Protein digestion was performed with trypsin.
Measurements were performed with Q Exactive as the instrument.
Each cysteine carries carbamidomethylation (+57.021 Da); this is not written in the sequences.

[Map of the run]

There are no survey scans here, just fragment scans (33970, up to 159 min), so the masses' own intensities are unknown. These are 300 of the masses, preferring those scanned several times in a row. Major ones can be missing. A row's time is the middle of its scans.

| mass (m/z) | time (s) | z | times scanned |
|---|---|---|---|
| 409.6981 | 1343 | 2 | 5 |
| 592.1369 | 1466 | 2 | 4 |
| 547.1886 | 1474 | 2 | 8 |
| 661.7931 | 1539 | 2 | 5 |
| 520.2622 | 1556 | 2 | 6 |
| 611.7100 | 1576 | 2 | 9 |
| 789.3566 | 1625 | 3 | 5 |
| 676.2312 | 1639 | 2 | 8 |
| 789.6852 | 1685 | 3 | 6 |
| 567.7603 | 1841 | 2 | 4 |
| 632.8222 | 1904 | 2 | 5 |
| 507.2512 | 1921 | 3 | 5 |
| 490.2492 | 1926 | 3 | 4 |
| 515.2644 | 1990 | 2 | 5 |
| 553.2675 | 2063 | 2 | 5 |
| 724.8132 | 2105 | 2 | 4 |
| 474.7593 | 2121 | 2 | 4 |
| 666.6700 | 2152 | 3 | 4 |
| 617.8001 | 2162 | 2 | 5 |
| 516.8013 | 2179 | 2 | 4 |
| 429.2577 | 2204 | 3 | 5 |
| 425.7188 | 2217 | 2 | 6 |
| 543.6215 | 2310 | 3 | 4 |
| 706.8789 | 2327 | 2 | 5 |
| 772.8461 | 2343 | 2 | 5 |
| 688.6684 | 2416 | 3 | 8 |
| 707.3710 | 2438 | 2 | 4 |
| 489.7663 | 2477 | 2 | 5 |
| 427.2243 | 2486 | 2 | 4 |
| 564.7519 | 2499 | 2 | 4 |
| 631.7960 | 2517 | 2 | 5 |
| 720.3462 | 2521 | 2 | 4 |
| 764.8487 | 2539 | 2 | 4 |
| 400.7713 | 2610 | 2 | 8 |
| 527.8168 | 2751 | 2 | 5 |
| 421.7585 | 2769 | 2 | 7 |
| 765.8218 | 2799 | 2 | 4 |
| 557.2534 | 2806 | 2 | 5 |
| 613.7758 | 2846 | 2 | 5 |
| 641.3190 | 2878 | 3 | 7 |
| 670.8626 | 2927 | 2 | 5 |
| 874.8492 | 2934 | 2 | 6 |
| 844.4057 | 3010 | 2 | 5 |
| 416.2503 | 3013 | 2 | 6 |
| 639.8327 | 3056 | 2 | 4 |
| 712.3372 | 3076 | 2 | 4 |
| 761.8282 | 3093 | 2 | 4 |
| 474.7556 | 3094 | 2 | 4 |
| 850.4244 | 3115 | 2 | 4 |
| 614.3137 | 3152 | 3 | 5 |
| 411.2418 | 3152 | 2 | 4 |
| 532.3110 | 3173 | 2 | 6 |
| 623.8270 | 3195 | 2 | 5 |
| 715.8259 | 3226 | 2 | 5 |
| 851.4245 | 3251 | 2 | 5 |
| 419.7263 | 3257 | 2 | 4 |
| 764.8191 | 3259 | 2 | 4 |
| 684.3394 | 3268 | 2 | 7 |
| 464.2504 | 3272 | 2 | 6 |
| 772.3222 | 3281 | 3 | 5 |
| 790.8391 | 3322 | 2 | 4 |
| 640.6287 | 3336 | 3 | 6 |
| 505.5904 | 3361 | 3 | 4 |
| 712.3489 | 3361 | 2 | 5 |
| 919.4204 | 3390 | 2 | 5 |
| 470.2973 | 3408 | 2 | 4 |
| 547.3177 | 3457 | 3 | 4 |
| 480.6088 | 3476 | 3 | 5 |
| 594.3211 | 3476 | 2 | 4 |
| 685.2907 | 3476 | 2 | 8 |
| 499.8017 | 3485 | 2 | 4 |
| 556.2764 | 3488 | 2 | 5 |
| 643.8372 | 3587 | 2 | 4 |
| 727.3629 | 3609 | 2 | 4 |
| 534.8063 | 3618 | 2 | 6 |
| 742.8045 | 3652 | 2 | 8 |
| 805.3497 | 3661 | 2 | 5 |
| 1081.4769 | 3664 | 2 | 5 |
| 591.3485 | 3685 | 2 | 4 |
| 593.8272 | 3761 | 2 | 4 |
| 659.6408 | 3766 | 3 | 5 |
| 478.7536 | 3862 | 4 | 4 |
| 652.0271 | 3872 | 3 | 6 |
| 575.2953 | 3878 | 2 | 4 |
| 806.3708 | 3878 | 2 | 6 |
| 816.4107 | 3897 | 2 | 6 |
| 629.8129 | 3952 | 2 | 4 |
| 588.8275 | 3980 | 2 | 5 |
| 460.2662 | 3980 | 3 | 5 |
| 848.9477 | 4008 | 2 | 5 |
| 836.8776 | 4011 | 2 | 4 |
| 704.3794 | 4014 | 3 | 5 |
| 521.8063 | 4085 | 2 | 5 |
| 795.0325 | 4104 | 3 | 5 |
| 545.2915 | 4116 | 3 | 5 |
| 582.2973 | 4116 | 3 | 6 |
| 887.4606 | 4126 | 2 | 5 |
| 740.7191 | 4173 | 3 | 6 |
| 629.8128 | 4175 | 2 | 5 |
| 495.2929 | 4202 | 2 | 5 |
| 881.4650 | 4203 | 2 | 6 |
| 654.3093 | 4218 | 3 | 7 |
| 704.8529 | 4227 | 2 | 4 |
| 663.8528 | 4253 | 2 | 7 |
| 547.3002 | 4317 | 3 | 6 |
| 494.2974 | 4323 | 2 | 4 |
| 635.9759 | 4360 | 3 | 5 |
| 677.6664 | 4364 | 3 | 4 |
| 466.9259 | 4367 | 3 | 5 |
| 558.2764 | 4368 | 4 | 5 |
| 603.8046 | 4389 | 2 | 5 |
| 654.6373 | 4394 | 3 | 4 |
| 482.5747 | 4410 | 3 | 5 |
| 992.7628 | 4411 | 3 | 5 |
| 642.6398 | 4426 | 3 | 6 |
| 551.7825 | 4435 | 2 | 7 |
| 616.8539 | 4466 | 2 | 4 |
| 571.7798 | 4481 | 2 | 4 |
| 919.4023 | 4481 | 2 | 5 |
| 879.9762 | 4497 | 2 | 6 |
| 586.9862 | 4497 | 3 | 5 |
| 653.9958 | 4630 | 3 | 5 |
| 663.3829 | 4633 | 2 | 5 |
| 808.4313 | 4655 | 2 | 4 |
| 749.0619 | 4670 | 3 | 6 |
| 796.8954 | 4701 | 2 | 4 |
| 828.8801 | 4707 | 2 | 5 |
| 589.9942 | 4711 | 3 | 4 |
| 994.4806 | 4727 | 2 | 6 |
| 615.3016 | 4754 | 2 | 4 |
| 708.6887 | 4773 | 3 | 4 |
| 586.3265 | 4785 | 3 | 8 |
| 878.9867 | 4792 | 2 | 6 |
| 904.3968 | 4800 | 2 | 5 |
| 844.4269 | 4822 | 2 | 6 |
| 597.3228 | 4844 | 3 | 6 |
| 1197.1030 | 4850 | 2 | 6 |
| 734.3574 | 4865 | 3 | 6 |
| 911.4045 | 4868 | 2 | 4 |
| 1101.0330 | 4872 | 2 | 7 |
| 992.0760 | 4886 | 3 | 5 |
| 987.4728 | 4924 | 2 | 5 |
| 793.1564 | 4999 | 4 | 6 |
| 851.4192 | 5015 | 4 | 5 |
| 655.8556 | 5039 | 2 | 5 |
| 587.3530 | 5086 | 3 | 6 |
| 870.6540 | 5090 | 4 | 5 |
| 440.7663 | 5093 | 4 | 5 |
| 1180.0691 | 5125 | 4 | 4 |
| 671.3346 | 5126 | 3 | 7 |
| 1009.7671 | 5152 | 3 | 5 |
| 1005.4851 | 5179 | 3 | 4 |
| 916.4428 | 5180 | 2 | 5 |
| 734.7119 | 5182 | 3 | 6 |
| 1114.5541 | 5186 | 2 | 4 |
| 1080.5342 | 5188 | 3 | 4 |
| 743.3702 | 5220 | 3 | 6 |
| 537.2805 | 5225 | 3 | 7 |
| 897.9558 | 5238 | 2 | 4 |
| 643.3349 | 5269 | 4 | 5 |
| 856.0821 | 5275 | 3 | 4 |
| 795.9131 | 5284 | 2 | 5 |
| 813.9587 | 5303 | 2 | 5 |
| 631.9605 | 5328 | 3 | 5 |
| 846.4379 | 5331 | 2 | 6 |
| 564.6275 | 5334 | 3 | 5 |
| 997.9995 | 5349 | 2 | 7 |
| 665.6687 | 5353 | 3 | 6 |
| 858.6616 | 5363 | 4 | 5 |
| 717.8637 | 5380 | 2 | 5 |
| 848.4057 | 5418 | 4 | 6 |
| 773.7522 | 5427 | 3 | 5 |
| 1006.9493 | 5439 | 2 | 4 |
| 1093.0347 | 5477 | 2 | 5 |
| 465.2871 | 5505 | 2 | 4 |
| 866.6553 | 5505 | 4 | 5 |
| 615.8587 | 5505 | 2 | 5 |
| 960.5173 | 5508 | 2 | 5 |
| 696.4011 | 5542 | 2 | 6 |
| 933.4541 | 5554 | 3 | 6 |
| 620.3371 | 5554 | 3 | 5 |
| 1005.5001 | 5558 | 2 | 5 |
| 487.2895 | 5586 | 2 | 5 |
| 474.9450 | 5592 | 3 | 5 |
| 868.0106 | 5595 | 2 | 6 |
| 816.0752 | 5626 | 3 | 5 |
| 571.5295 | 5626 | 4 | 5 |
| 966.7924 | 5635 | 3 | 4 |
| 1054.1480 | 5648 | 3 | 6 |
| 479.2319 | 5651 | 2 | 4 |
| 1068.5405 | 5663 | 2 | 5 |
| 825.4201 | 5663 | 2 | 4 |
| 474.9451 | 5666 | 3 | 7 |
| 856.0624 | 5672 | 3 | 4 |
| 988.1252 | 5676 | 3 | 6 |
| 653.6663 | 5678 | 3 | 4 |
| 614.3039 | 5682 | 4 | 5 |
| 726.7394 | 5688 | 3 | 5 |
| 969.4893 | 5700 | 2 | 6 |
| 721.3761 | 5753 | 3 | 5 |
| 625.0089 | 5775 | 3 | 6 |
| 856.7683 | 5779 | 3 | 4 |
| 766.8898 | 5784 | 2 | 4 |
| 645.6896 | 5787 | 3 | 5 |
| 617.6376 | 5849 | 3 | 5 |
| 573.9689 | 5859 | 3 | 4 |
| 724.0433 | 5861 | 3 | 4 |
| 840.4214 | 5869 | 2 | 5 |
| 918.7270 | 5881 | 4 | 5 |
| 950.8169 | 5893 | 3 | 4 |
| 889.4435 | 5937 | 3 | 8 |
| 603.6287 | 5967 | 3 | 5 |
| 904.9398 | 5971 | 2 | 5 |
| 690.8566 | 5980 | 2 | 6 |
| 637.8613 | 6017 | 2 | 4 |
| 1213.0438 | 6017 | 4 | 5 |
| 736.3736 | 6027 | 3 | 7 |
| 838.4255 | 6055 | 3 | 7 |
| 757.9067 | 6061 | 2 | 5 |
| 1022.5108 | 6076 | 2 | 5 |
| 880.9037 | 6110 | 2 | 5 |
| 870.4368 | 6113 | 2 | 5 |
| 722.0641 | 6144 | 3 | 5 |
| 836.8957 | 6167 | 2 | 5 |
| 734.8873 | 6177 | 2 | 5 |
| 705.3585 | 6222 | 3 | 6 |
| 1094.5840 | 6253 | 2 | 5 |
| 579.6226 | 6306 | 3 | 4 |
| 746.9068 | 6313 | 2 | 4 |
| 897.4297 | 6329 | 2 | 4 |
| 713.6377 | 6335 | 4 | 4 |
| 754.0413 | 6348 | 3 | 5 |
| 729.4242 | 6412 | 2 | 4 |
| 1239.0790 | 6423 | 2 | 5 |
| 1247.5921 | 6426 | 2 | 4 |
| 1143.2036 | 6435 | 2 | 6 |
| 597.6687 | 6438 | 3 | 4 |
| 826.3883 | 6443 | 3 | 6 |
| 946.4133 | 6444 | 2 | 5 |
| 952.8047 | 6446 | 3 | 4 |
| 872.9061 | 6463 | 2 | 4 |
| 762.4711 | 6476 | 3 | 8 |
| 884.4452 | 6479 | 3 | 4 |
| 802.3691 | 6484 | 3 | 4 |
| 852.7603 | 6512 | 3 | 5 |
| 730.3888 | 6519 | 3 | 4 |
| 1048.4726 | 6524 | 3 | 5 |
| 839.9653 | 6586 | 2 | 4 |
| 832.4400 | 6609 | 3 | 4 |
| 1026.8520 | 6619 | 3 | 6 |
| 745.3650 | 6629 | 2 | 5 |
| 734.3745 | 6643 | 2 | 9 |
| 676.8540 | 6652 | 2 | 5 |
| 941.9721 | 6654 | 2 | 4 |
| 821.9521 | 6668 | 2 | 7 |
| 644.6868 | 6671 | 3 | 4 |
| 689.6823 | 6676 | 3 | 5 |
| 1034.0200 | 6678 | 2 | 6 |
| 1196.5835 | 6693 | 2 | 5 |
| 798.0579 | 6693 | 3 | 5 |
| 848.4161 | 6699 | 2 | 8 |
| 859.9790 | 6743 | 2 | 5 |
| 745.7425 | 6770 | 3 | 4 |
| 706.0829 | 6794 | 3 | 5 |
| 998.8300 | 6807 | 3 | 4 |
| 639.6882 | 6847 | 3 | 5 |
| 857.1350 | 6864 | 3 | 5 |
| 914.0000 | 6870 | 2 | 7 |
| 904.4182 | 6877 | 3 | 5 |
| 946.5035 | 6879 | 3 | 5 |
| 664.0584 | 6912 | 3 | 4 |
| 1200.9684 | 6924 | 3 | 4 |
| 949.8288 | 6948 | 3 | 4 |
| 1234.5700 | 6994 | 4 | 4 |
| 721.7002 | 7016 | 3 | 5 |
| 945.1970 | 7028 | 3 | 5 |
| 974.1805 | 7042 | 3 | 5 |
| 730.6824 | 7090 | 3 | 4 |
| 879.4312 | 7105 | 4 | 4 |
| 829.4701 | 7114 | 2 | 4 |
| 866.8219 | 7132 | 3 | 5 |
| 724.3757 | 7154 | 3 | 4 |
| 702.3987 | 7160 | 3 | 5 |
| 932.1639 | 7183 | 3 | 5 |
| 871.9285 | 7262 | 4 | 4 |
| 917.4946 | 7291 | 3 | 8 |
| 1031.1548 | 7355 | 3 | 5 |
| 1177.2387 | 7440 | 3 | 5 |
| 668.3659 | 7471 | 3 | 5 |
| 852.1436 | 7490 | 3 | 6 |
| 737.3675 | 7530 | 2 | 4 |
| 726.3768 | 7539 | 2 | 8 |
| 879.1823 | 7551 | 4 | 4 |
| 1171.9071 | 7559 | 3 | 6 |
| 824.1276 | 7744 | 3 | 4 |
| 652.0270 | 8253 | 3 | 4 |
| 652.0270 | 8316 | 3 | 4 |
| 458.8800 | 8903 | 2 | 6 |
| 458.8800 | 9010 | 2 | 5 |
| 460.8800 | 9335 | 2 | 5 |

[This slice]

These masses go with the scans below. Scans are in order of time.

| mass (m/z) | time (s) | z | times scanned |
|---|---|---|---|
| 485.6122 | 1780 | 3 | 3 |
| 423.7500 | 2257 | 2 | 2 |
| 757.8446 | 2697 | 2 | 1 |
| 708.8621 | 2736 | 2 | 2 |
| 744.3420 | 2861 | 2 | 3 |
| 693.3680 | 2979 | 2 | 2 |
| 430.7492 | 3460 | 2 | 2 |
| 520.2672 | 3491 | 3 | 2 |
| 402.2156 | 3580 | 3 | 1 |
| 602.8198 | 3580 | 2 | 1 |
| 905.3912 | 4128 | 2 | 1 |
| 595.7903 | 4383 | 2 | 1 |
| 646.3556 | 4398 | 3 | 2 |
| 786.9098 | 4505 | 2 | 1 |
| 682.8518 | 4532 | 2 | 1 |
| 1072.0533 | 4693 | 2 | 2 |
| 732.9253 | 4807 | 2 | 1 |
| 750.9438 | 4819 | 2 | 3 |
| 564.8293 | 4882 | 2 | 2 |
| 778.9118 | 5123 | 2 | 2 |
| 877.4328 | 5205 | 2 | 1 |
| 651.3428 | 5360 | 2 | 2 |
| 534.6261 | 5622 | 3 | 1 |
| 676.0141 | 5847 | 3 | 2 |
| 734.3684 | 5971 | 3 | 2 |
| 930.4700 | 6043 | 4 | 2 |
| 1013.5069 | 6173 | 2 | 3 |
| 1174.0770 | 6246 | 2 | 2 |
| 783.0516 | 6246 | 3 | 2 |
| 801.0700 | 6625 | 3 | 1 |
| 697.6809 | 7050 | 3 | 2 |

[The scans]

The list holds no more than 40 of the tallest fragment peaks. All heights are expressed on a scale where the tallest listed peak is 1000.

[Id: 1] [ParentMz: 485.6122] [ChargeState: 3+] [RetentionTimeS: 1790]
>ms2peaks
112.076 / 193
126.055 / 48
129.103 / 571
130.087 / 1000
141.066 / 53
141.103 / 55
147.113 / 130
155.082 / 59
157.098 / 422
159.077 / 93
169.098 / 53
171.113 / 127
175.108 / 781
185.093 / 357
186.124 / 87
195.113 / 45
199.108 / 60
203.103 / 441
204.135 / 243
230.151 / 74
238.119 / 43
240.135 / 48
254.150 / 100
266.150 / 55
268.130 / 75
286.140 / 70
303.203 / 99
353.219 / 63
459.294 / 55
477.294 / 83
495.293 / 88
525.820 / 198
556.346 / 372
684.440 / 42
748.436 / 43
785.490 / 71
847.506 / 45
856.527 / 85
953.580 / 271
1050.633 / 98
Peak annotations:
mz,ion
129.103,y1-H2O
130.087,y1-NH3
141.103,int PA-CO
147.113,y1
155.082,int PG
157.098,int GV
169.098,int PA
171.113,int TP-CO
175.108,a2
185.093,b2-H2O
186.124,y2-H2O
195.113,int PP
199.108,int TP
203.103,b2
204.135,y2
230.151,y5++
254.150,int PGV
266.150,int PPA
286.140,b3-H2O
303.203,y3
353.219,int PGVV
459.294,y5
477.294,y10++
495.293,int PPATK
525.820,y11++
556.346,y6
684.440,y7
785.490,y8
856.527,y9
953.580,y10
1050.633,y11
Shortlist:
1. TTTTPPATKPGVVGK [very high, 99%]

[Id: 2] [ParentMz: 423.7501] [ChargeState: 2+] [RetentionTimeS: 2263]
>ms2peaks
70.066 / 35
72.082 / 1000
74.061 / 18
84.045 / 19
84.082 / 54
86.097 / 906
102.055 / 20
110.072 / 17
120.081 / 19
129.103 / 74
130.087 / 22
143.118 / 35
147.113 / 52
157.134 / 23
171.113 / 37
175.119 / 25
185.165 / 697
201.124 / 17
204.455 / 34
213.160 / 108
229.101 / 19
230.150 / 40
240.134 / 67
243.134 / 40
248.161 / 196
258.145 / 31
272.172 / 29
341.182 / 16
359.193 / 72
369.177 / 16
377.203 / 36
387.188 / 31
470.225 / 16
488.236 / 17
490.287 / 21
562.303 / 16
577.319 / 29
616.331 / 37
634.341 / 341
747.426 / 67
Peak annotations:
mz,ion
72.082,V immonium
74.061,T immonium
84.045,E-H2O immonium
84.082,K-NH3 immonium
86.097,L/I immonium
102.055,E immonium
129.103,y1-H2O
130.087,y1-NH3
143.118,int LG-CO
147.113,y1
171.113,int LG
185.165,a2
201.124,int SL
213.160,b2
230.150,y2-H2O
240.134,int LGS-H2O
243.134,int LE
248.161,y2
258.145,int LGS
359.193,y3-H2O
377.203,y3
387.188,int GSLE
490.287,y4
577.319,y5
616.331,y6-H2O
634.341,y6
747.426,y7
Shortlist:
1. VLGSLETK [very high, 99%]

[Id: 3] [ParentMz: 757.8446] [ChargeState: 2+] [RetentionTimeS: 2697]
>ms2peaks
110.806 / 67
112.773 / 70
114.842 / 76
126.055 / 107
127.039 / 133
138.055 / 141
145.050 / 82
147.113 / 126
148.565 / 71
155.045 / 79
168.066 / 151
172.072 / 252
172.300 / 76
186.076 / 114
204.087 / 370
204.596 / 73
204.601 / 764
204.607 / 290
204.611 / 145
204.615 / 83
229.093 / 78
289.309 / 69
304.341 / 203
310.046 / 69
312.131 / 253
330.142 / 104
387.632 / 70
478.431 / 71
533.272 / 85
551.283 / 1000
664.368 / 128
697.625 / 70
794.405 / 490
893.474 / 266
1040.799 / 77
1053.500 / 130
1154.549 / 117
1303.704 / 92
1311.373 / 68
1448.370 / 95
Peak annotations: no assignments
Shortlist: unknown

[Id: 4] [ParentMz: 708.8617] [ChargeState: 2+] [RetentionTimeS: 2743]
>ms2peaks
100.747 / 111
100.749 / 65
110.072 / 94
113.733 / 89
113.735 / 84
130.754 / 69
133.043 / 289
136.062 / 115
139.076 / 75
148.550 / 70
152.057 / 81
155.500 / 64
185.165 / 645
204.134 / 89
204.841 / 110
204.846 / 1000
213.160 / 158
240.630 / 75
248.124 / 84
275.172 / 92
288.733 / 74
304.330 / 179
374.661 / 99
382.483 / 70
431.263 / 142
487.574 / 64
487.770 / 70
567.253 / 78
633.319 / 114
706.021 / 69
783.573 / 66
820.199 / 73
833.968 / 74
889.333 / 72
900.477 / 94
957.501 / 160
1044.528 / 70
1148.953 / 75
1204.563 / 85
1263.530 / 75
Peak annotations:
mz,ion
133.043,C(cam) immonium
185.165,a2
204.134,y2
213.160,b2
275.172,y3
431.263,y5
633.319,y7
900.477,y10
957.501,y11
1044.528,y12
1204.563,y13
Shortlist:
1. VICSGPGLSDGVAGK [very high, 99%]

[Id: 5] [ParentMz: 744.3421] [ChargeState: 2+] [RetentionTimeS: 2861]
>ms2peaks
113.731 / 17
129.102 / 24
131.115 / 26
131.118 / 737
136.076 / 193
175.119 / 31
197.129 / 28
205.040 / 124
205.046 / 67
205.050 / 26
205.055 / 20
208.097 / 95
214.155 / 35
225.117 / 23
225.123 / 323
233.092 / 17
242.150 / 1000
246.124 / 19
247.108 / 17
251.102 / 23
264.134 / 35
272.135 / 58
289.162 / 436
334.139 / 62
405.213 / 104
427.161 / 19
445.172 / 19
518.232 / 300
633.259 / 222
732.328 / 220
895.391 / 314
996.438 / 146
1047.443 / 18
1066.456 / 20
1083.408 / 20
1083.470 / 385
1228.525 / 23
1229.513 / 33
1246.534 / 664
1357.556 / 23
Peak annotations:
mz,ion
136.076,Y immonium
175.119,y1
214.155,a2
225.123,b2-NH3
233.092,int YS-H2O
242.150,b2
251.102,int YS
272.135,y2-NH3
289.162,y2
405.213,b3
518.232,y4
633.259,y5
732.328,y6
895.391,y7
996.438,y8
1083.470,y9
1228.525,y10-H2O
1229.513,y10-NH3
1246.534,y10
1357.556,y11-NH3
Shortlist:
1. LQYSTYVDNDNR [very high, 99%]

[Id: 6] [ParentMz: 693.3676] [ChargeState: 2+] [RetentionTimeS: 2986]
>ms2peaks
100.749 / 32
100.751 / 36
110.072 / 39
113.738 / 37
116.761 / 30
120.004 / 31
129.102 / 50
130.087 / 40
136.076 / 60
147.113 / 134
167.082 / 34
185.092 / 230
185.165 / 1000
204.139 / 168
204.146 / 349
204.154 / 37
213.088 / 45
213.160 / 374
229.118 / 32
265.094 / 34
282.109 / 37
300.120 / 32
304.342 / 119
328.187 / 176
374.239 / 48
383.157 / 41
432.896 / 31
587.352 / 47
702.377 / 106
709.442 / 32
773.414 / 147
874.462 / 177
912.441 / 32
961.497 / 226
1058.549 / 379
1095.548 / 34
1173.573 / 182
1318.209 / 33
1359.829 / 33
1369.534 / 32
Peak annotations:
mz,ion
129.102,y1-H2O
130.087,y1-NH3
147.113,y1
167.082,int PS-H2O
185.092,int PS
185.165,a2
213.088,int DP
213.160,b2
229.118,int ID
282.109,int DPS-H2O
300.120,int DPS
328.187,b3
374.239,y3
587.352,y5
702.377,y6
773.414,y7
874.462,y8
961.497,y9
1058.549,y10
1173.573,y11
Shortlist:
1. VIDPSTADNVNLK [very high, 99%]

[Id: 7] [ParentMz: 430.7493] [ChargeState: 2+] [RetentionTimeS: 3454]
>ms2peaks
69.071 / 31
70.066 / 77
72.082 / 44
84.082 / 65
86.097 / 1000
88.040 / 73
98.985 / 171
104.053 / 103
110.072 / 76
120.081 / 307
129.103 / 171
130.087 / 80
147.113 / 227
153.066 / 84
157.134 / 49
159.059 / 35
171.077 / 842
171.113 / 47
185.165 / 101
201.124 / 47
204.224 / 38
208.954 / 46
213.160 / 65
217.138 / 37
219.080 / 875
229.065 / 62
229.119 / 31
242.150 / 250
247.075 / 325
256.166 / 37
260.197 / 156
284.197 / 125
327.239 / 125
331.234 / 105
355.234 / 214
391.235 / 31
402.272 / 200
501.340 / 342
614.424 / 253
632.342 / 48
Peak annotations:
mz,ion
72.082,V immonium
84.082,K-NH3 immonium
86.097,L/I immonium
88.040,a1
104.053,M immonium
129.103,y1-H2O
130.087,y1-NH3
147.113,y1
171.113,int VA
185.165,int IV-CO
213.160,int IV
219.080,a2
229.065,b2-H2O
242.150,int VAA
247.075,b2
256.166,int AAI
260.197,y2
284.197,int IVA
331.234,y3
355.234,int IVAA
402.272,y4
501.340,y5
614.424,y6
Shortlist:
1. DMIVAAIK [very high, 99%]

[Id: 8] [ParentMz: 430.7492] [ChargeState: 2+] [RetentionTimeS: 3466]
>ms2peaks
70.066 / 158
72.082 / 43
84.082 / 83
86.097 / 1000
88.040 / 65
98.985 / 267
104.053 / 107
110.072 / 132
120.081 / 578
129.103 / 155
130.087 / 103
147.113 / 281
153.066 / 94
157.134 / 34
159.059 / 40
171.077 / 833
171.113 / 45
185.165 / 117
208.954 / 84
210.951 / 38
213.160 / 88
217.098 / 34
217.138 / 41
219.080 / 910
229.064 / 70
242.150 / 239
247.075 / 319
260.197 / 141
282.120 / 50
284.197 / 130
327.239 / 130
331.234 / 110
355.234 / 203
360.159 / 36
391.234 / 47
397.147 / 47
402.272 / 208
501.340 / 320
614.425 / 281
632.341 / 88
The same precursor as scan 7 and at about the same time. Recurring here: scan 7's b2, y1, y2, y3, y4, y5 and y6.
Peak annotations:
mz,ion
72.082,V immonium
84.082,K-NH3 immonium
86.097,L/I immonium
88.040,a1
104.053,M immonium
129.103,y1-H2O
130.087,y1-NH3
147.113,y1
171.113,int VA
185.165,int IV-CO
213.160,int IV
219.080,a2
229.064,b2-H2O
242.150,int VAA
247.075,b2
260.197,y2
284.197,int IVA
331.234,y3
355.234,int IVAA
360.159,b3
402.272,y4
501.340,y5
614.425,y6
Shortlist:
1. DMIVAAIK [very high, 99%]

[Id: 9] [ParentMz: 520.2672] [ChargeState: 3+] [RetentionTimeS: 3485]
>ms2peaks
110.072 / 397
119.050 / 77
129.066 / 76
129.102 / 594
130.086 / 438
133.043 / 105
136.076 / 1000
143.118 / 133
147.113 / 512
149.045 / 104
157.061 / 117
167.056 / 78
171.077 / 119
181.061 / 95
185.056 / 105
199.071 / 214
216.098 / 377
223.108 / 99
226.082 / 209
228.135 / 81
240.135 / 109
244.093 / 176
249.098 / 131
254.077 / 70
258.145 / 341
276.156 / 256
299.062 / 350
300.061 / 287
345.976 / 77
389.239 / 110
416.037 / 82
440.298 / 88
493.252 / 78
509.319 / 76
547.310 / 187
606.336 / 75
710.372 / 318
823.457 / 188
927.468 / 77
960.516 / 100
Peak annotations:
mz,ion
110.072,H immonium
129.102,y1-H2O
130.086,y1-NH3
136.076,Y immonium
147.113,y1
216.098,a2
226.082,b2-H2O
228.135,int GGI
244.093,b2
258.145,y2-H2O
276.156,y2
389.239,y3
547.310,y5
710.372,y6
823.457,y7
960.516,y8
Shortlist:
1. NEGGIQHIYSAIEK [very high, 99%]

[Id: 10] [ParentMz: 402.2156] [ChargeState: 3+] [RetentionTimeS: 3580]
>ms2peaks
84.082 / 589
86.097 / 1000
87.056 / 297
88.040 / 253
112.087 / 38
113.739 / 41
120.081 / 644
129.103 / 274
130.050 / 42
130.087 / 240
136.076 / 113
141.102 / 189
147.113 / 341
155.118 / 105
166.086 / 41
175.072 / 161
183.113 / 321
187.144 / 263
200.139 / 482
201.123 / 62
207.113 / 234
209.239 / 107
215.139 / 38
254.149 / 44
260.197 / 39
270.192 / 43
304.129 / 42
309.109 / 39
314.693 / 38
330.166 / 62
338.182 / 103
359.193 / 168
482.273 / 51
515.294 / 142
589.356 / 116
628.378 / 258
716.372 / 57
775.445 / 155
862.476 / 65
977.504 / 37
Peak annotations:
mz,ion
84.082,K-NH3 immonium
86.097,L/I immonium
87.056,a1
88.040,D immonium
112.087,R-NH3 immonium
120.081,F immonium
129.103,y1-H2O
130.087,y1-NH3
147.113,y1
200.139,a2
270.192,int LR
314.693,y5++
359.193,y3
482.273,int LRPD
515.294,y4
628.378,y5
775.445,y6
862.476,y7
977.504,y8
Shortlist:
1. NLDSFLRPDK [very high, 99%]

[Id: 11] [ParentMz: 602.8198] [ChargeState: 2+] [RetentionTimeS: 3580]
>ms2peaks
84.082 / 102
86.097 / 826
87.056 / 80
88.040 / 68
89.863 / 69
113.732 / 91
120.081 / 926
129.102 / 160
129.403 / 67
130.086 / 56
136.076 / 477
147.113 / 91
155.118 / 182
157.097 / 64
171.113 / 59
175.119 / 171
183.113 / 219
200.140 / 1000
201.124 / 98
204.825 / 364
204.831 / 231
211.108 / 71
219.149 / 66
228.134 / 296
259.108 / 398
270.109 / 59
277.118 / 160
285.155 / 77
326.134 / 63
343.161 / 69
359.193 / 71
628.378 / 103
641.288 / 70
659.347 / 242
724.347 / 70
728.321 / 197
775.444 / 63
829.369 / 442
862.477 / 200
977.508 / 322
Same neutral mass as scan 10, at another charge and at about the same time. Shared peaks include that scan's y1, y3, y5, y6, y7 and y8.
Peak annotations:
mz,ion
84.082,K-NH3 immonium
86.097,L/I immonium
87.056,a1
88.040,D immonium
120.081,F immonium
129.102,y1-H2O
130.086,y1-NH3
147.113,y1
200.140,a2
211.108,b2-NH3
228.134,b2
326.134,b3-NH3
343.161,b3
359.193,y3
628.378,y5
775.444,y6
862.477,y7
977.508,y8
Shortlist:
1. NLDSFLRPDK [very high, 99%]

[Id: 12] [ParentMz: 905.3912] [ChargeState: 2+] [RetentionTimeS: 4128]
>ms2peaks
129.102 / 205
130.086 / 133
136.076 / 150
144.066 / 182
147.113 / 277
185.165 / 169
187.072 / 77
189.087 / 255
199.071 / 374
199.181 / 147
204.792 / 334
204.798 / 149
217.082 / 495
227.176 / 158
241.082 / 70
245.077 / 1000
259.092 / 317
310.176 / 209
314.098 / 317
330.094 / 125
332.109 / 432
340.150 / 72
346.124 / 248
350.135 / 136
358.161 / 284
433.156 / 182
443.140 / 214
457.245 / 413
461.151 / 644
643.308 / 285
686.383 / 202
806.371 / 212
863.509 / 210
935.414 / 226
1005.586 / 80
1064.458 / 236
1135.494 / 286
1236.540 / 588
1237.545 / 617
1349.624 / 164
Peak annotations:
mz,ion
129.102,y1-H2O
130.086,y1-NH3
136.076,Y immonium
147.113,y1
187.072,int GE
189.087,a2
199.071,b2-H2O
217.082,b2
241.082,int EE-H2O
245.077,int DE
259.092,int EE
310.176,y2
314.098,b3-H2O
332.109,b3
340.150,int DEI-H2O
346.124,int TDE
350.135,int EYG
358.161,int DEI
433.156,a4
443.140,b4-H2O
457.245,y3
461.151,b4
643.308,y5
806.371,y6
935.414,y7
1064.458,y8
1135.494,y9
1236.540,y10
1237.545,y10 iso1
1349.624,y11
Shortlist:
1. N[+0.9840]TDEITAEEYGEFYK [very high, 98%]

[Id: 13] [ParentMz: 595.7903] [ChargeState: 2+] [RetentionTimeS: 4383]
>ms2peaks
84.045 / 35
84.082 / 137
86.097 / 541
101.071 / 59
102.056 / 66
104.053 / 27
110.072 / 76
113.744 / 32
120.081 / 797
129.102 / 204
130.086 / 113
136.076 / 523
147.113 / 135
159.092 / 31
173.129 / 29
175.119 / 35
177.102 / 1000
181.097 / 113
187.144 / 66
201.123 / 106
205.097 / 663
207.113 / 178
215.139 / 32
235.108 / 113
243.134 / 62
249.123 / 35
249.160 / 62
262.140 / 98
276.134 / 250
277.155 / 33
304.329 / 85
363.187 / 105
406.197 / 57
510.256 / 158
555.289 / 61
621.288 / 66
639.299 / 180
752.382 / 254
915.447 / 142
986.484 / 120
Peak annotations:
mz,ion
84.045,E-H2O immonium
84.082,K-NH3 immonium
86.097,L/I immonium
102.056,E immonium
120.081,F immonium
129.102,y1-H2O
130.086,y1-NH3
136.076,Y immonium
147.113,y1
177.102,a2
205.097,b2
207.113,int AY-CO
215.139,int IE-CO
235.108,int AY
243.134,int IE
249.123,int FT
249.160,int YI-CO
262.140,y2
276.134,b3
277.155,int YI
363.187,y3
406.197,int YIE
510.256,y4
621.288,y5-H2O
639.299,y5
752.382,y6
915.447,y7
986.484,y8
Shortlist:
1. GFAYIEFTDK [very high, 99%]

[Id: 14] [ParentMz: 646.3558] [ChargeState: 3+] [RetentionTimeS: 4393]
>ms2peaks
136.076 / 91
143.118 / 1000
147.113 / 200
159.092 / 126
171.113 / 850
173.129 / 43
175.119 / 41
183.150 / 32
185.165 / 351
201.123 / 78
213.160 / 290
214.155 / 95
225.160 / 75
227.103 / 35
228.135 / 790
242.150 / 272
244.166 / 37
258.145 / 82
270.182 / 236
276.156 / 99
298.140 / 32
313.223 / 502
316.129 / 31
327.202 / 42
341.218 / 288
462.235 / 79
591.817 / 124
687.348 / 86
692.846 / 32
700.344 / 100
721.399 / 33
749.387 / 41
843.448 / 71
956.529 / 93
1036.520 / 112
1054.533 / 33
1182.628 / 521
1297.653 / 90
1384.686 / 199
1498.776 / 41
Peak annotations:
mz,ion
143.118,a2
147.113,y1
159.092,W immonium
171.113,b2
173.129,int LS-CO
185.165,int IV-CO
201.123,int LS
213.160,int IV
227.103,int PE
228.135,b3
242.150,int AGI
258.145,y2-H2O
270.182,int GIV
276.156,y2
313.223,a4
316.129,int WE
341.218,b4
462.235,y3
591.817,y9++
687.348,y5
692.846,y11++
721.399,int PELRPQ
749.387,y12++
843.448,y6
956.529,y7
1182.628,y9
1297.653,y10
1384.686,y11
Shortlist:
1. VAGIVLSDPELRPQWEK [very high, 99%]

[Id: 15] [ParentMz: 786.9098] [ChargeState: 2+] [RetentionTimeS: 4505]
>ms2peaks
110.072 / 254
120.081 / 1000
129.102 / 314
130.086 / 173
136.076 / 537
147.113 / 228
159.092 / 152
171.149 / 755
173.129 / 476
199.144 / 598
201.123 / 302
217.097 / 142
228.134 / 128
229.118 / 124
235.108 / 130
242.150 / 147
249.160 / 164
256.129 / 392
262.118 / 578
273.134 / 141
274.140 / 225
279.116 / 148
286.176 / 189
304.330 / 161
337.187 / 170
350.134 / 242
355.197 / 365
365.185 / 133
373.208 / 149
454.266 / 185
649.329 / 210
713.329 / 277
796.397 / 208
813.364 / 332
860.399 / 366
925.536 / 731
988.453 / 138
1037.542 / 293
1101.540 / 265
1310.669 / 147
Peak annotations:
mz,ion
120.081,F immonium
129.102,y1-H2O
130.086,y1-NH3
147.113,y1
171.149,a2
199.144,b2
242.150,int LQ
256.129,int VSS-H2O
274.140,int VSS
286.176,b3
355.197,b4-H2O
373.208,b4
454.266,b5-H2O
649.329,y6-CH4SO
713.329,y6
796.397,y7-CH4SO
860.399,y7
988.453,y8
1037.542,y9-CH4SO
1101.540,y9
1310.669,y12-CH4SO
Shortlist:
1. VVSSVLQFGNM[+15.9949]TFK [very high, 99%]

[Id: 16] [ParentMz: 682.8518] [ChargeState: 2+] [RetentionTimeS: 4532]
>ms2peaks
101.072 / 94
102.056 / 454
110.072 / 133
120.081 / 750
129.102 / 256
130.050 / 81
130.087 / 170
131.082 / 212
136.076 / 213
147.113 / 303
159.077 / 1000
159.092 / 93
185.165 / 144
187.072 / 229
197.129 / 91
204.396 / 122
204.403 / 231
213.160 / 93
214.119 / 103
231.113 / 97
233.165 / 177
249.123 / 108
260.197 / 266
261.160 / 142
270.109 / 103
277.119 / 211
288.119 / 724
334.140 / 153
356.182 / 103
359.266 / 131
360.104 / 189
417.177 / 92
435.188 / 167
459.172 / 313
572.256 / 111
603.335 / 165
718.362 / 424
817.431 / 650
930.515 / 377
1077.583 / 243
Peak annotations:
mz,ion
102.056,E immonium
120.081,F immonium
129.102,y1-H2O
130.087,y1-NH3
131.082,a2
147.113,y1
159.077,b2
185.165,int LV-CO
187.072,int GE
213.160,int LV
233.165,int FL-CO
249.123,int EF-CO
260.197,y2
261.160,int FL
270.109,b3-H2O
277.119,int EF
288.119,b3
334.140,int GEF
359.266,y3
360.104,int DED
417.177,b4-H2O
435.188,b4
459.172,int VDED
603.335,y5
718.362,y6
817.431,y7
930.515,y8
1077.583,y9
Shortlist:
1. TGEFLVDEDVLK [very high, 99%]

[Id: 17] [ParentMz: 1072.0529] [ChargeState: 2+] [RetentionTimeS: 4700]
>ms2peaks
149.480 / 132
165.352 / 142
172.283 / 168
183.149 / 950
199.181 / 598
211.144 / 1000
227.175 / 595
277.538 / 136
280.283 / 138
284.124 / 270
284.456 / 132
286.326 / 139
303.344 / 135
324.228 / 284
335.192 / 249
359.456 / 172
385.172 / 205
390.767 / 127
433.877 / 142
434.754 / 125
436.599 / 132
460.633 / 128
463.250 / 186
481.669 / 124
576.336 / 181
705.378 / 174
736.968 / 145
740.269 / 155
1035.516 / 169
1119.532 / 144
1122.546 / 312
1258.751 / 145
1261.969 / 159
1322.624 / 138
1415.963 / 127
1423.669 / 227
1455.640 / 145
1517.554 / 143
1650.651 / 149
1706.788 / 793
Peak annotations:
mz,ion
183.149,int IP-CO
199.181,a2
211.144,int IP
227.175,b2
284.124,int PGE
324.228,b3
335.192,y3
385.172,int PGET
463.250,y5
576.336,y6
705.378,y7
1035.516,y10
1122.546,y11
1322.624,y13
1423.669,y14
1706.788,y17
Shortlist:
1. LIPLPGETAESCGLELGATSK [very high, 99%]

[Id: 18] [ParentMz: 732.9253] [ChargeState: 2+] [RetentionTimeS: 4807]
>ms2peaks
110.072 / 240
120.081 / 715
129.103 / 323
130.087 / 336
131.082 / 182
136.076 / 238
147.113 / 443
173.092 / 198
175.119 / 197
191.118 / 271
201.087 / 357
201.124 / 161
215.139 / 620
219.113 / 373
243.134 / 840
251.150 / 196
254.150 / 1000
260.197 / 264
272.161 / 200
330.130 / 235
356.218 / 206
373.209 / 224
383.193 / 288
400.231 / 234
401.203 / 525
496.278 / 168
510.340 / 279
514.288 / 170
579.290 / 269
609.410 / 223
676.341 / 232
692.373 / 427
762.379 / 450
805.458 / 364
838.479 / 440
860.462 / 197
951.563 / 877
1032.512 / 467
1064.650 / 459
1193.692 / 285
Peak annotations:
mz,ion
110.072,H immonium
129.103,y1-H2O
130.087,y1-NH3
131.082,a2
147.113,y1
215.139,int TI
243.134,int IE
251.150,int HL
254.150,b3-H2O
260.197,y2
272.161,b3
356.218,int IEI
373.209,a4
383.193,b4-H2O
401.203,b4
496.278,b5-H2O
510.340,y4
514.288,b5
609.410,y5
838.479,y7
951.563,y8
1064.650,y9
1193.692,y10
Shortlist:
1. GTIEILNDVHLIK [very high, 99%]

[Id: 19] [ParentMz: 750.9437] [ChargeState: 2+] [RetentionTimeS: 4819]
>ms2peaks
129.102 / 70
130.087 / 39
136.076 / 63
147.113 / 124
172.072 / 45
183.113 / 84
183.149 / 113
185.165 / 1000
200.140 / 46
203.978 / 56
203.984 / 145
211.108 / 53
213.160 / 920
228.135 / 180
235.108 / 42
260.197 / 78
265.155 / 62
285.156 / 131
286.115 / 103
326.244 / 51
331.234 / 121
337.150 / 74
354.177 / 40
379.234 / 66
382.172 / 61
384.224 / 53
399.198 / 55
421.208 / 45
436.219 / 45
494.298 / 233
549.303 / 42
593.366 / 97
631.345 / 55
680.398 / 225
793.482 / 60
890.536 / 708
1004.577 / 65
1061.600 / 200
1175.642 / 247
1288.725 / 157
Peak annotations:
mz,ion
129.102,y1-H2O
130.087,y1-NH3
136.076,Y immonium
147.113,y1
172.072,int NG
185.165,a2
200.140,int IN-CO
213.160,b2
228.135,int IN
235.108,int YA
260.197,y2
285.156,int ING
286.115,int NGN
326.244,b3
331.234,y3
384.224,int VING
399.198,int INGN
421.208,int SVYA
494.298,y4
593.366,y5
631.345,int PISVYA
680.398,y6
793.482,y7
890.536,y8
1004.577,y9
1061.600,y10
1175.642,y11
1288.725,y12
Shortlist:
1. LVINGNPISVYALK [very high, 99%]

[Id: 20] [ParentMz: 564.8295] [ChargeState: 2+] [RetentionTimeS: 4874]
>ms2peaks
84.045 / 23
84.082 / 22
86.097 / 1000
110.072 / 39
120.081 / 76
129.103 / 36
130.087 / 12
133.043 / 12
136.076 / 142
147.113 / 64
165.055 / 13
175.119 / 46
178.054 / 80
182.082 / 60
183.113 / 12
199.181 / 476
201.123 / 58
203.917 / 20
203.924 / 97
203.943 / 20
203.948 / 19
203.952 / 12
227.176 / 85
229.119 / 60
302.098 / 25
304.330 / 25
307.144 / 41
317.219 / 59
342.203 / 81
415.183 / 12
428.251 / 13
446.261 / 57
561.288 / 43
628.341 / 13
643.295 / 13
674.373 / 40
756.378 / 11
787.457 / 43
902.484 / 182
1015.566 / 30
Peak annotations:
mz,ion
84.045,E-H2O immonium
84.082,K-NH3 immonium
86.097,L/I immonium
129.103,y1-H2O
130.087,y1-NH3
147.113,y1
199.181,a2
201.123,int ID-CO
227.176,b2
229.119,int ID
302.098,int DEG
317.219,y3
342.203,b3
415.183,int LDEG
428.251,y4-H2O
446.261,y4
561.288,y5
674.373,y6
787.457,y7
902.484,y8
1015.566,y9
Shortlist:
1. LIDLLDEGLK [very high, 99%]

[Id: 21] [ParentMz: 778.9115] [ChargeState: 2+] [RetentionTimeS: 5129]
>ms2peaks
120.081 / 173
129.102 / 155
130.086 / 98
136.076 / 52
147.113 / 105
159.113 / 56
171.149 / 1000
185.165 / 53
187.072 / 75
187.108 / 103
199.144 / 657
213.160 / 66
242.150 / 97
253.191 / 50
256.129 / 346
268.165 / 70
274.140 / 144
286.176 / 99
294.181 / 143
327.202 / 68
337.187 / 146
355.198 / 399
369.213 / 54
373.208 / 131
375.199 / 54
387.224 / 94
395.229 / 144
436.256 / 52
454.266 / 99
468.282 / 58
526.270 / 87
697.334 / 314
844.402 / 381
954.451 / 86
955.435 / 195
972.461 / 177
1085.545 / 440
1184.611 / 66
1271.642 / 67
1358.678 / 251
Compared with scan 15, the neutral mass is about 16.00 Da lighter. Shared peaks include scan 15's b2, b3, b4 and y1. Moved by the same mass: scan 15's y6 to 697.334, y7 to 844.402, y8 to 972.461, y9 to 1085.545.
Peak annotations:
mz,ion
120.081,F immonium
129.102,y1-H2O
130.086,y1-NH3
147.113,y1
159.113,int VS-CO
171.149,a2
185.165,int VL-CO
187.108,int VS
199.144,b2
213.160,int VL
242.150,int LQ
256.129,int VSS-H2O
268.165,b3-H2O
274.140,int VSS
286.176,b3
294.181,y2
355.198,b4-H2O
373.208,b4
387.224,int SSVL
395.229,y3
454.266,b5-H2O
526.270,y4
697.334,y6
844.402,y7
954.451,y8-H2O
955.435,y8-NH3
972.461,y8
1085.545,y9
1184.611,y10
1271.642,y11
1358.678,y12
Shortlist:
1. VVSSVLQFGNMTFK [very high, 99%]

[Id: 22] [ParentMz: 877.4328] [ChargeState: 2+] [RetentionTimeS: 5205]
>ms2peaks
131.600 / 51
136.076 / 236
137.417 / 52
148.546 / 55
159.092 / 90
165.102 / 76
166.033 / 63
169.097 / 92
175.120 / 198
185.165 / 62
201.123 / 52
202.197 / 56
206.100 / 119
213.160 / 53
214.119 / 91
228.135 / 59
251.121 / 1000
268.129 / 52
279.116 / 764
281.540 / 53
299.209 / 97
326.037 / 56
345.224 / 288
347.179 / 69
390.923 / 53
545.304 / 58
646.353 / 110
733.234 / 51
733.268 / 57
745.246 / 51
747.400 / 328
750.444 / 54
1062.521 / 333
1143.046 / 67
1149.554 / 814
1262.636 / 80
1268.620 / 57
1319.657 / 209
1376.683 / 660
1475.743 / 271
Peak annotations:
mz,ion
159.092,W immonium
175.120,y1
201.123,int LS
214.119,int VGG
228.135,int GGL
251.121,a2
279.116,b2
345.224,y3
545.304,y5
646.353,y6
747.400,y7
1062.521,y9
1149.554,y10
1262.636,y11
1319.657,y12
1376.683,y13
1475.743,y14
Shortlist:
1. MFVGGLSWETTAEGLR [very high, 99%]

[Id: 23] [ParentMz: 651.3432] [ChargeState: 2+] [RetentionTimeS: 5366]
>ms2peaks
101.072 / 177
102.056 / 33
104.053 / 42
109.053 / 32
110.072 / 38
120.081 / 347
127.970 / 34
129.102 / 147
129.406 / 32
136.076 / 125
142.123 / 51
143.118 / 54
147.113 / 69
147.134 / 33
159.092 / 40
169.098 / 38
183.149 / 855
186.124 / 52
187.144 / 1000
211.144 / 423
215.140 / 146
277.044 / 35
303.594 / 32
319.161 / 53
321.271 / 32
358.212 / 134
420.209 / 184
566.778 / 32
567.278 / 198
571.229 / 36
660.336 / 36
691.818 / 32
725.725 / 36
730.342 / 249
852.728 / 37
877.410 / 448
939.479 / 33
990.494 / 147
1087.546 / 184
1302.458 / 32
Peak annotations:
mz,ion
120.081,F immonium
129.102,y1-H2O
136.076,Y immonium
147.113,y1
183.149,int IP-CO
187.144,a2
211.144,int IP
215.140,b2
319.161,y3
358.212,int PLF
420.209,y4
567.278,y5
730.342,y6
877.410,y7
990.494,y8
1087.546,y9
Shortlist:
1. TIPLFYFTGDK [very high, 99%]

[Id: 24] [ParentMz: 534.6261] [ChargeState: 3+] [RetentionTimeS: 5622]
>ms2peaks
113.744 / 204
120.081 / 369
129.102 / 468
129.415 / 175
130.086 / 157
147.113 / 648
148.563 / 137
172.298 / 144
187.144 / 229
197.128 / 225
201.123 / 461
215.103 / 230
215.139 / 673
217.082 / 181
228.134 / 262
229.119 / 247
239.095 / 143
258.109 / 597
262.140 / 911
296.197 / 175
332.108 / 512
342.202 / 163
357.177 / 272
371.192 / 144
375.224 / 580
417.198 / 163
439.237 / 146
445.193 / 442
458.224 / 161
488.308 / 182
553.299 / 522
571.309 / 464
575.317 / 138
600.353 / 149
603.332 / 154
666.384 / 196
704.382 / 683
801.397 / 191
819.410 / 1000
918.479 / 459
Peak annotations:
mz,ion
129.102,y1-H2O
130.086,y1-NH3
147.113,y1
187.144,a2
197.128,b2-H2O
201.123,int TV
215.103,int VD
215.139,b2
217.082,int DT
228.134,int VQ
229.119,int DL
258.109,int QE
262.140,y2
296.197,b3-H2O
332.108,int DTD
342.202,int EIV
357.177,int VQE
371.192,int QEI
375.224,y3
445.193,int DTDL
458.224,int TVQE
488.308,y4
553.299,b5-H2O
571.309,b5
603.332,y5
666.384,b6-H2O
704.382,y6
801.397,y7-H2O
819.410,y7
918.479,y8
Shortlist:
1. LTVQEIVDTDLLDK [very high, 99%]

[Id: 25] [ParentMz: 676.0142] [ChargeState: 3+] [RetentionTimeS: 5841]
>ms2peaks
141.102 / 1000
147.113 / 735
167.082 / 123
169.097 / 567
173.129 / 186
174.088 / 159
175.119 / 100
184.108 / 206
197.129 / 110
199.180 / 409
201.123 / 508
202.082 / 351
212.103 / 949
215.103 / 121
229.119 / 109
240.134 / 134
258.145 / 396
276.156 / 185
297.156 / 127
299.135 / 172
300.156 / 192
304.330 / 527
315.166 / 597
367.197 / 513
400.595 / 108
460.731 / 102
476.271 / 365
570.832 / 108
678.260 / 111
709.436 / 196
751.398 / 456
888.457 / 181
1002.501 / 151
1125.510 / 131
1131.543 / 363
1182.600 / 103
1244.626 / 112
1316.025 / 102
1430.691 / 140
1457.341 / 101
Peak annotations:
mz,ion
141.102,a2
147.113,y1
169.097,b2
173.129,int SL-CO
174.088,int NS-CO
184.108,int PN-CO
201.123,int SL
202.082,int NS
212.103,int PN
229.119,int LD
258.145,y2-H2O
276.156,y2
297.156,int NSL-H2O
299.135,int PNS
300.156,int LDA
315.166,int NSL
367.197,y6-H2O++
476.271,y4
751.398,y6
888.457,y7
1002.501,y8
1131.543,y9
1244.626,y10
1430.691,y12
Shortlist:
1. APNSLLDALENHFQSLEK [very high, 99%]

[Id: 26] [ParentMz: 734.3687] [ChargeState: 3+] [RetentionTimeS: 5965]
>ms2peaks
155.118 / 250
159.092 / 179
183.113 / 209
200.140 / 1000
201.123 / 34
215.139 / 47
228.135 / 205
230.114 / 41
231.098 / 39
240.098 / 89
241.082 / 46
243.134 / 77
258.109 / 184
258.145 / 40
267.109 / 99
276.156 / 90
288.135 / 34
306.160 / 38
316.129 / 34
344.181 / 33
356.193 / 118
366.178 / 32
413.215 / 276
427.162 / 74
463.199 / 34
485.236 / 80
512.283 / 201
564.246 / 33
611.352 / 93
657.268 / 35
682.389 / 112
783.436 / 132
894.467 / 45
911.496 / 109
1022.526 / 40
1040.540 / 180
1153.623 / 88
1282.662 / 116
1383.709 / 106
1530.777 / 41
Peak annotations:
mz,ion
159.092,W immonium
200.140,a2
215.139,int EI-CO
228.135,b2
230.114,int QT
231.098,int TE
240.098,int QE-H2O
243.134,int EI
258.109,int QE
258.145,y2-H2O
267.109,int HE
276.156,y2
288.135,int EW-CO
316.129,int EW
344.181,int TEI
356.193,b3
366.178,int VHE
413.215,y3
463.199,int EWF
485.236,b4
512.283,y4
564.246,int EWFT
611.352,y5
682.389,y6
783.436,y7
894.467,y8-NH3
911.496,y8
1022.526,y9-H2O
1040.540,y9
1153.623,y10
1282.662,y11
1383.709,y12
1530.777,y13
Shortlist:
1. NIQEWFTEIEQTAVVHEK [very high, 99%]

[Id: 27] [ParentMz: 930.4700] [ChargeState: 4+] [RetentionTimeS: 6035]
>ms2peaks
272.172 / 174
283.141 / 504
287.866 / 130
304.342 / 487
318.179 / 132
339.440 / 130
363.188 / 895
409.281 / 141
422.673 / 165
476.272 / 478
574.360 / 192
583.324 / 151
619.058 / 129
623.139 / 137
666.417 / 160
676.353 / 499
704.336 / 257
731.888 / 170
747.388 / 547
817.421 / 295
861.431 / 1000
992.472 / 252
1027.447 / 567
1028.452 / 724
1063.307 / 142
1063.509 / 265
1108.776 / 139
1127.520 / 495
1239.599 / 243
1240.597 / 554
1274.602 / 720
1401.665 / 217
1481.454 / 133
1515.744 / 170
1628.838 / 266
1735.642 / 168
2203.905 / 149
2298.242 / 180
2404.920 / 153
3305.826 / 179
Peak annotations:
mz,ion
283.141,int PNA
363.188,y3
476.272,y4
676.353,y6
747.388,y7
861.431,y8
992.472,y9
1063.509,y10
1274.602,y12
1401.665,b12
Shortlist:
1. MLNEDELRDATLLIFANKQDLPNAMNAAEITDK at M+1 [high, 90%]

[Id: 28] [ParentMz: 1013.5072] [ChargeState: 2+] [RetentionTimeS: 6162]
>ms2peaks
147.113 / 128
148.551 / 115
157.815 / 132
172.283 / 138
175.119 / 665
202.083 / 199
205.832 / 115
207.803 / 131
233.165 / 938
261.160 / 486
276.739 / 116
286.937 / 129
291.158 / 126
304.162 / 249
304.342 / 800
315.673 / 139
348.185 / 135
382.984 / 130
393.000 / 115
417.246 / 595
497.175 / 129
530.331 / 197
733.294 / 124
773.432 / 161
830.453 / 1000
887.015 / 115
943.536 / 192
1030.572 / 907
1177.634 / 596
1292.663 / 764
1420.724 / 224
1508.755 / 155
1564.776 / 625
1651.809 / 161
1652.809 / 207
Peak annotations:
mz,ion
175.119,y1
202.083,int NS
233.165,a2
261.160,b2
304.162,y2
417.246,y3
530.331,y4
773.432,y6
830.453,y7
943.536,y8
1030.572,y9
1177.634,y10
1292.663,y11
1420.724,y12
1564.776,y14
1651.809,y15
1652.809,y15 iso1
Shortlist:
1. LFNSGSQDFSLGGWLLER [very high, 99%]

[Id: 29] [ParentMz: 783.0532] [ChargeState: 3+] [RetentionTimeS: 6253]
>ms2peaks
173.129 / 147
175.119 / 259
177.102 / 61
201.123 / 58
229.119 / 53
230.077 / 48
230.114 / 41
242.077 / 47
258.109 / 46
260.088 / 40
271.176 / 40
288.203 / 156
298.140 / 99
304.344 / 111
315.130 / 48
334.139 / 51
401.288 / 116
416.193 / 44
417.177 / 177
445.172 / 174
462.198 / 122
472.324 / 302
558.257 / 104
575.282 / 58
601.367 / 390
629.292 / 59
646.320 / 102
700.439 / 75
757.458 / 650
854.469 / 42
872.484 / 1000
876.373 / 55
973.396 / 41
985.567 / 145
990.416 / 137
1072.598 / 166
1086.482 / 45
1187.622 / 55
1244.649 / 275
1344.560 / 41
Peak annotations:
mz,ion
173.129,int SL-CO
175.119,y1
201.123,int SL
229.119,int LD
230.077,int DN
230.114,a2
242.077,int GDS-H2O
258.109,b2
260.088,int GDS
271.176,y2-NH3
288.203,y2
315.130,b3
334.139,int EGF
401.288,y3
445.172,b4-NH3
462.198,b4
472.324,y4
558.257,b5-NH3
575.282,b5
601.367,y5
629.292,b6-NH3
646.320,b6
700.439,y6
757.458,y7
854.469,y8-H2O
872.484,y8
876.373,b8
973.396,b9-NH3
985.567,y9
990.416,b9
1072.598,y10
1086.482,b10-NH3
1187.622,y11
1244.649,y12
1344.560,b13-H2O
Shortlist:
1. QEGFLADDNLGDSLDGVEALIR [very high, 99%]

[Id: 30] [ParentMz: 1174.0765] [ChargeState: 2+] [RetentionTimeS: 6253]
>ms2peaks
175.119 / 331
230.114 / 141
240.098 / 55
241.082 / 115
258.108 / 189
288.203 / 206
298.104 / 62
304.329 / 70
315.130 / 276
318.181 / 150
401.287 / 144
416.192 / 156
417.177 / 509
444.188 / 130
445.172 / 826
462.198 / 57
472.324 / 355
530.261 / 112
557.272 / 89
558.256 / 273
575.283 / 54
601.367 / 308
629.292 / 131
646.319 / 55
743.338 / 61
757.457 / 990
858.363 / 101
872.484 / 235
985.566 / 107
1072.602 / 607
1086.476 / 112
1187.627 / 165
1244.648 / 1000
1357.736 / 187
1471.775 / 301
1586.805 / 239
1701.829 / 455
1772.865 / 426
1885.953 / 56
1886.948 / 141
The same neutral mass as scan 29, in a different charge state and at about the same time. The peaks in common include that scan's y4, y5, y7, y8, y9, y10, y11 and y12.
Peak annotations:
mz,ion
175.119,y1
230.114,a2
240.098,b2-H2O
241.082,b2-NH3
258.108,b2
288.203,y2
298.104,b3-NH3
315.130,b3
318.181,int GFL
401.287,y3
444.188,b4-H2O
445.172,b4-NH3
462.198,b4
472.324,y4
557.272,b5-H2O
558.256,b5-NH3
575.283,b5
601.367,y5
629.292,b6-NH3
646.319,b6
743.338,b7-H2O
757.457,y7
858.363,b8-H2O
872.484,y8
985.566,y9
1072.602,y10
1086.476,b10-NH3
1187.627,y11
1244.648,y12
1357.736,y13
1471.775,y14
1586.805,y15
1701.829,y16
1772.865,y17
1885.953,y18
Shortlist:
1. QEGFLADDNLGDSLDGVEALIR [very high, 99%]

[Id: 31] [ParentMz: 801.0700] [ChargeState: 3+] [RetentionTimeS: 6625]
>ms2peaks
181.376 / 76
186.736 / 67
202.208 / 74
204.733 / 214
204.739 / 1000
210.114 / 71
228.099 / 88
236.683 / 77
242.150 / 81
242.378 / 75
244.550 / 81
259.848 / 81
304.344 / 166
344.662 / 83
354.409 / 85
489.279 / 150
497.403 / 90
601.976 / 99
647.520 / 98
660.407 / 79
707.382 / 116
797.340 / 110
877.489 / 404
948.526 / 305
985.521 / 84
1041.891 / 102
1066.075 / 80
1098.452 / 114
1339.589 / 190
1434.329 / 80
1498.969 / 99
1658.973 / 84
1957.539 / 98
Peak annotations:
mz,ion
242.150,int IGA
489.279,y4
707.382,y6
797.340,b8
877.489,y8
948.526,y9
1098.452,b10
1339.589,b13
Shortlist:
1. HGLSSEDAWDIGAIAGLFALSNR at M+1 [high, 90%]

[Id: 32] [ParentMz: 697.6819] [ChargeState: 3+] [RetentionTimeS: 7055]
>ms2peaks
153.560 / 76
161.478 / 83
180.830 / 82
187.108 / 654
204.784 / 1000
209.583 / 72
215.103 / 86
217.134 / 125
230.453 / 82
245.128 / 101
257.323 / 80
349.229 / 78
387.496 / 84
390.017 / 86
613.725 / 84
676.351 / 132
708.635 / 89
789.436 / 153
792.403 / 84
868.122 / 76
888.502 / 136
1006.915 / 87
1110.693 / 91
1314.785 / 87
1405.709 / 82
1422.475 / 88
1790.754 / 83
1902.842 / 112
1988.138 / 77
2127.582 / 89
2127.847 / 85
Peak annotations:
mz,ion
187.108,a2
215.103,b2
676.351,y6
789.436,y7
888.502,y8
Shortlist:
1. DVGDTPFWDAVVITALDEK [low, 60%]

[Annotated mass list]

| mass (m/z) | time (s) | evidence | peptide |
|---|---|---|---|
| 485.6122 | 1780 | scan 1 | TTTTPPATKPGVVGK |
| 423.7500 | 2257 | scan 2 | VLGSLETK |
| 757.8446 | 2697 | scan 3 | unknown |
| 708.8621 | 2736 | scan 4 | VICSGPGLSDGVAGK |
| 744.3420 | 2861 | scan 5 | LQYSTYVDNDNR |
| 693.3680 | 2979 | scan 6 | VIDPSTADNVNLK |
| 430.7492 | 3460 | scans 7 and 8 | DMIVAAIK |
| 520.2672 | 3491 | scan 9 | NEGGIQHIYSAIEK |
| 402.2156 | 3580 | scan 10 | NLDSFLRPDK |
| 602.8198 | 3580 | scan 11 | NLDSFLRPDK |
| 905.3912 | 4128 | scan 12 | N[+0.9840]TDEITAEEYGEFYK |
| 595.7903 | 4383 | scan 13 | GFAYIEFTDK |
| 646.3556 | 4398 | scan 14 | VAGIVLSDPELRPQWEK |
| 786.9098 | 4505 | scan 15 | VVSSVLQFGNM[+15.9949]TFK |
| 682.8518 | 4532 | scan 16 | TGEFLVDEDVLK |
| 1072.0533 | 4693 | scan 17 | LIPLPGETAESCGLELGATSK |
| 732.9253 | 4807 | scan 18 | GTIEILNDVHLIK |
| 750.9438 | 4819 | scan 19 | LVINGNPISVYALK |
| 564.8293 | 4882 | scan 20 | LIDLLDEGLK |
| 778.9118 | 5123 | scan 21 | VVSSVLQFGNMTFK |
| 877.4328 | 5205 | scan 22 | MFVGGLSWETTAEGLR |
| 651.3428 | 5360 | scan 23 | TIPLFYFTGDK |
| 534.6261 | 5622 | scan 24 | LTVQEIVDTDLLDK |
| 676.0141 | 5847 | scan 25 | APNSLLDALENHFQSLEK |
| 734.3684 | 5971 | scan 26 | NIQEWFTEIEQTAVVHEK |
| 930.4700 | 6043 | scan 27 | MLNEDELRDATLLIFANKQDLPNAMNAAEITDK at M+1 |
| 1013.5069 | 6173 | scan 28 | LFNSGSQDFSLGGWLLER |
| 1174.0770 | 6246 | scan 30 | QEGFLADDNLGDSLDGVEALIR |
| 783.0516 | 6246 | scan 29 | QEGFLADDNLGDSLDGVEALIR |
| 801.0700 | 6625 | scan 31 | HGLSSEDAWDIGAIAGLFALSNR at M+1 |
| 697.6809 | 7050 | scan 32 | DVGDTPFWDAVVITALDEK (uncertain) |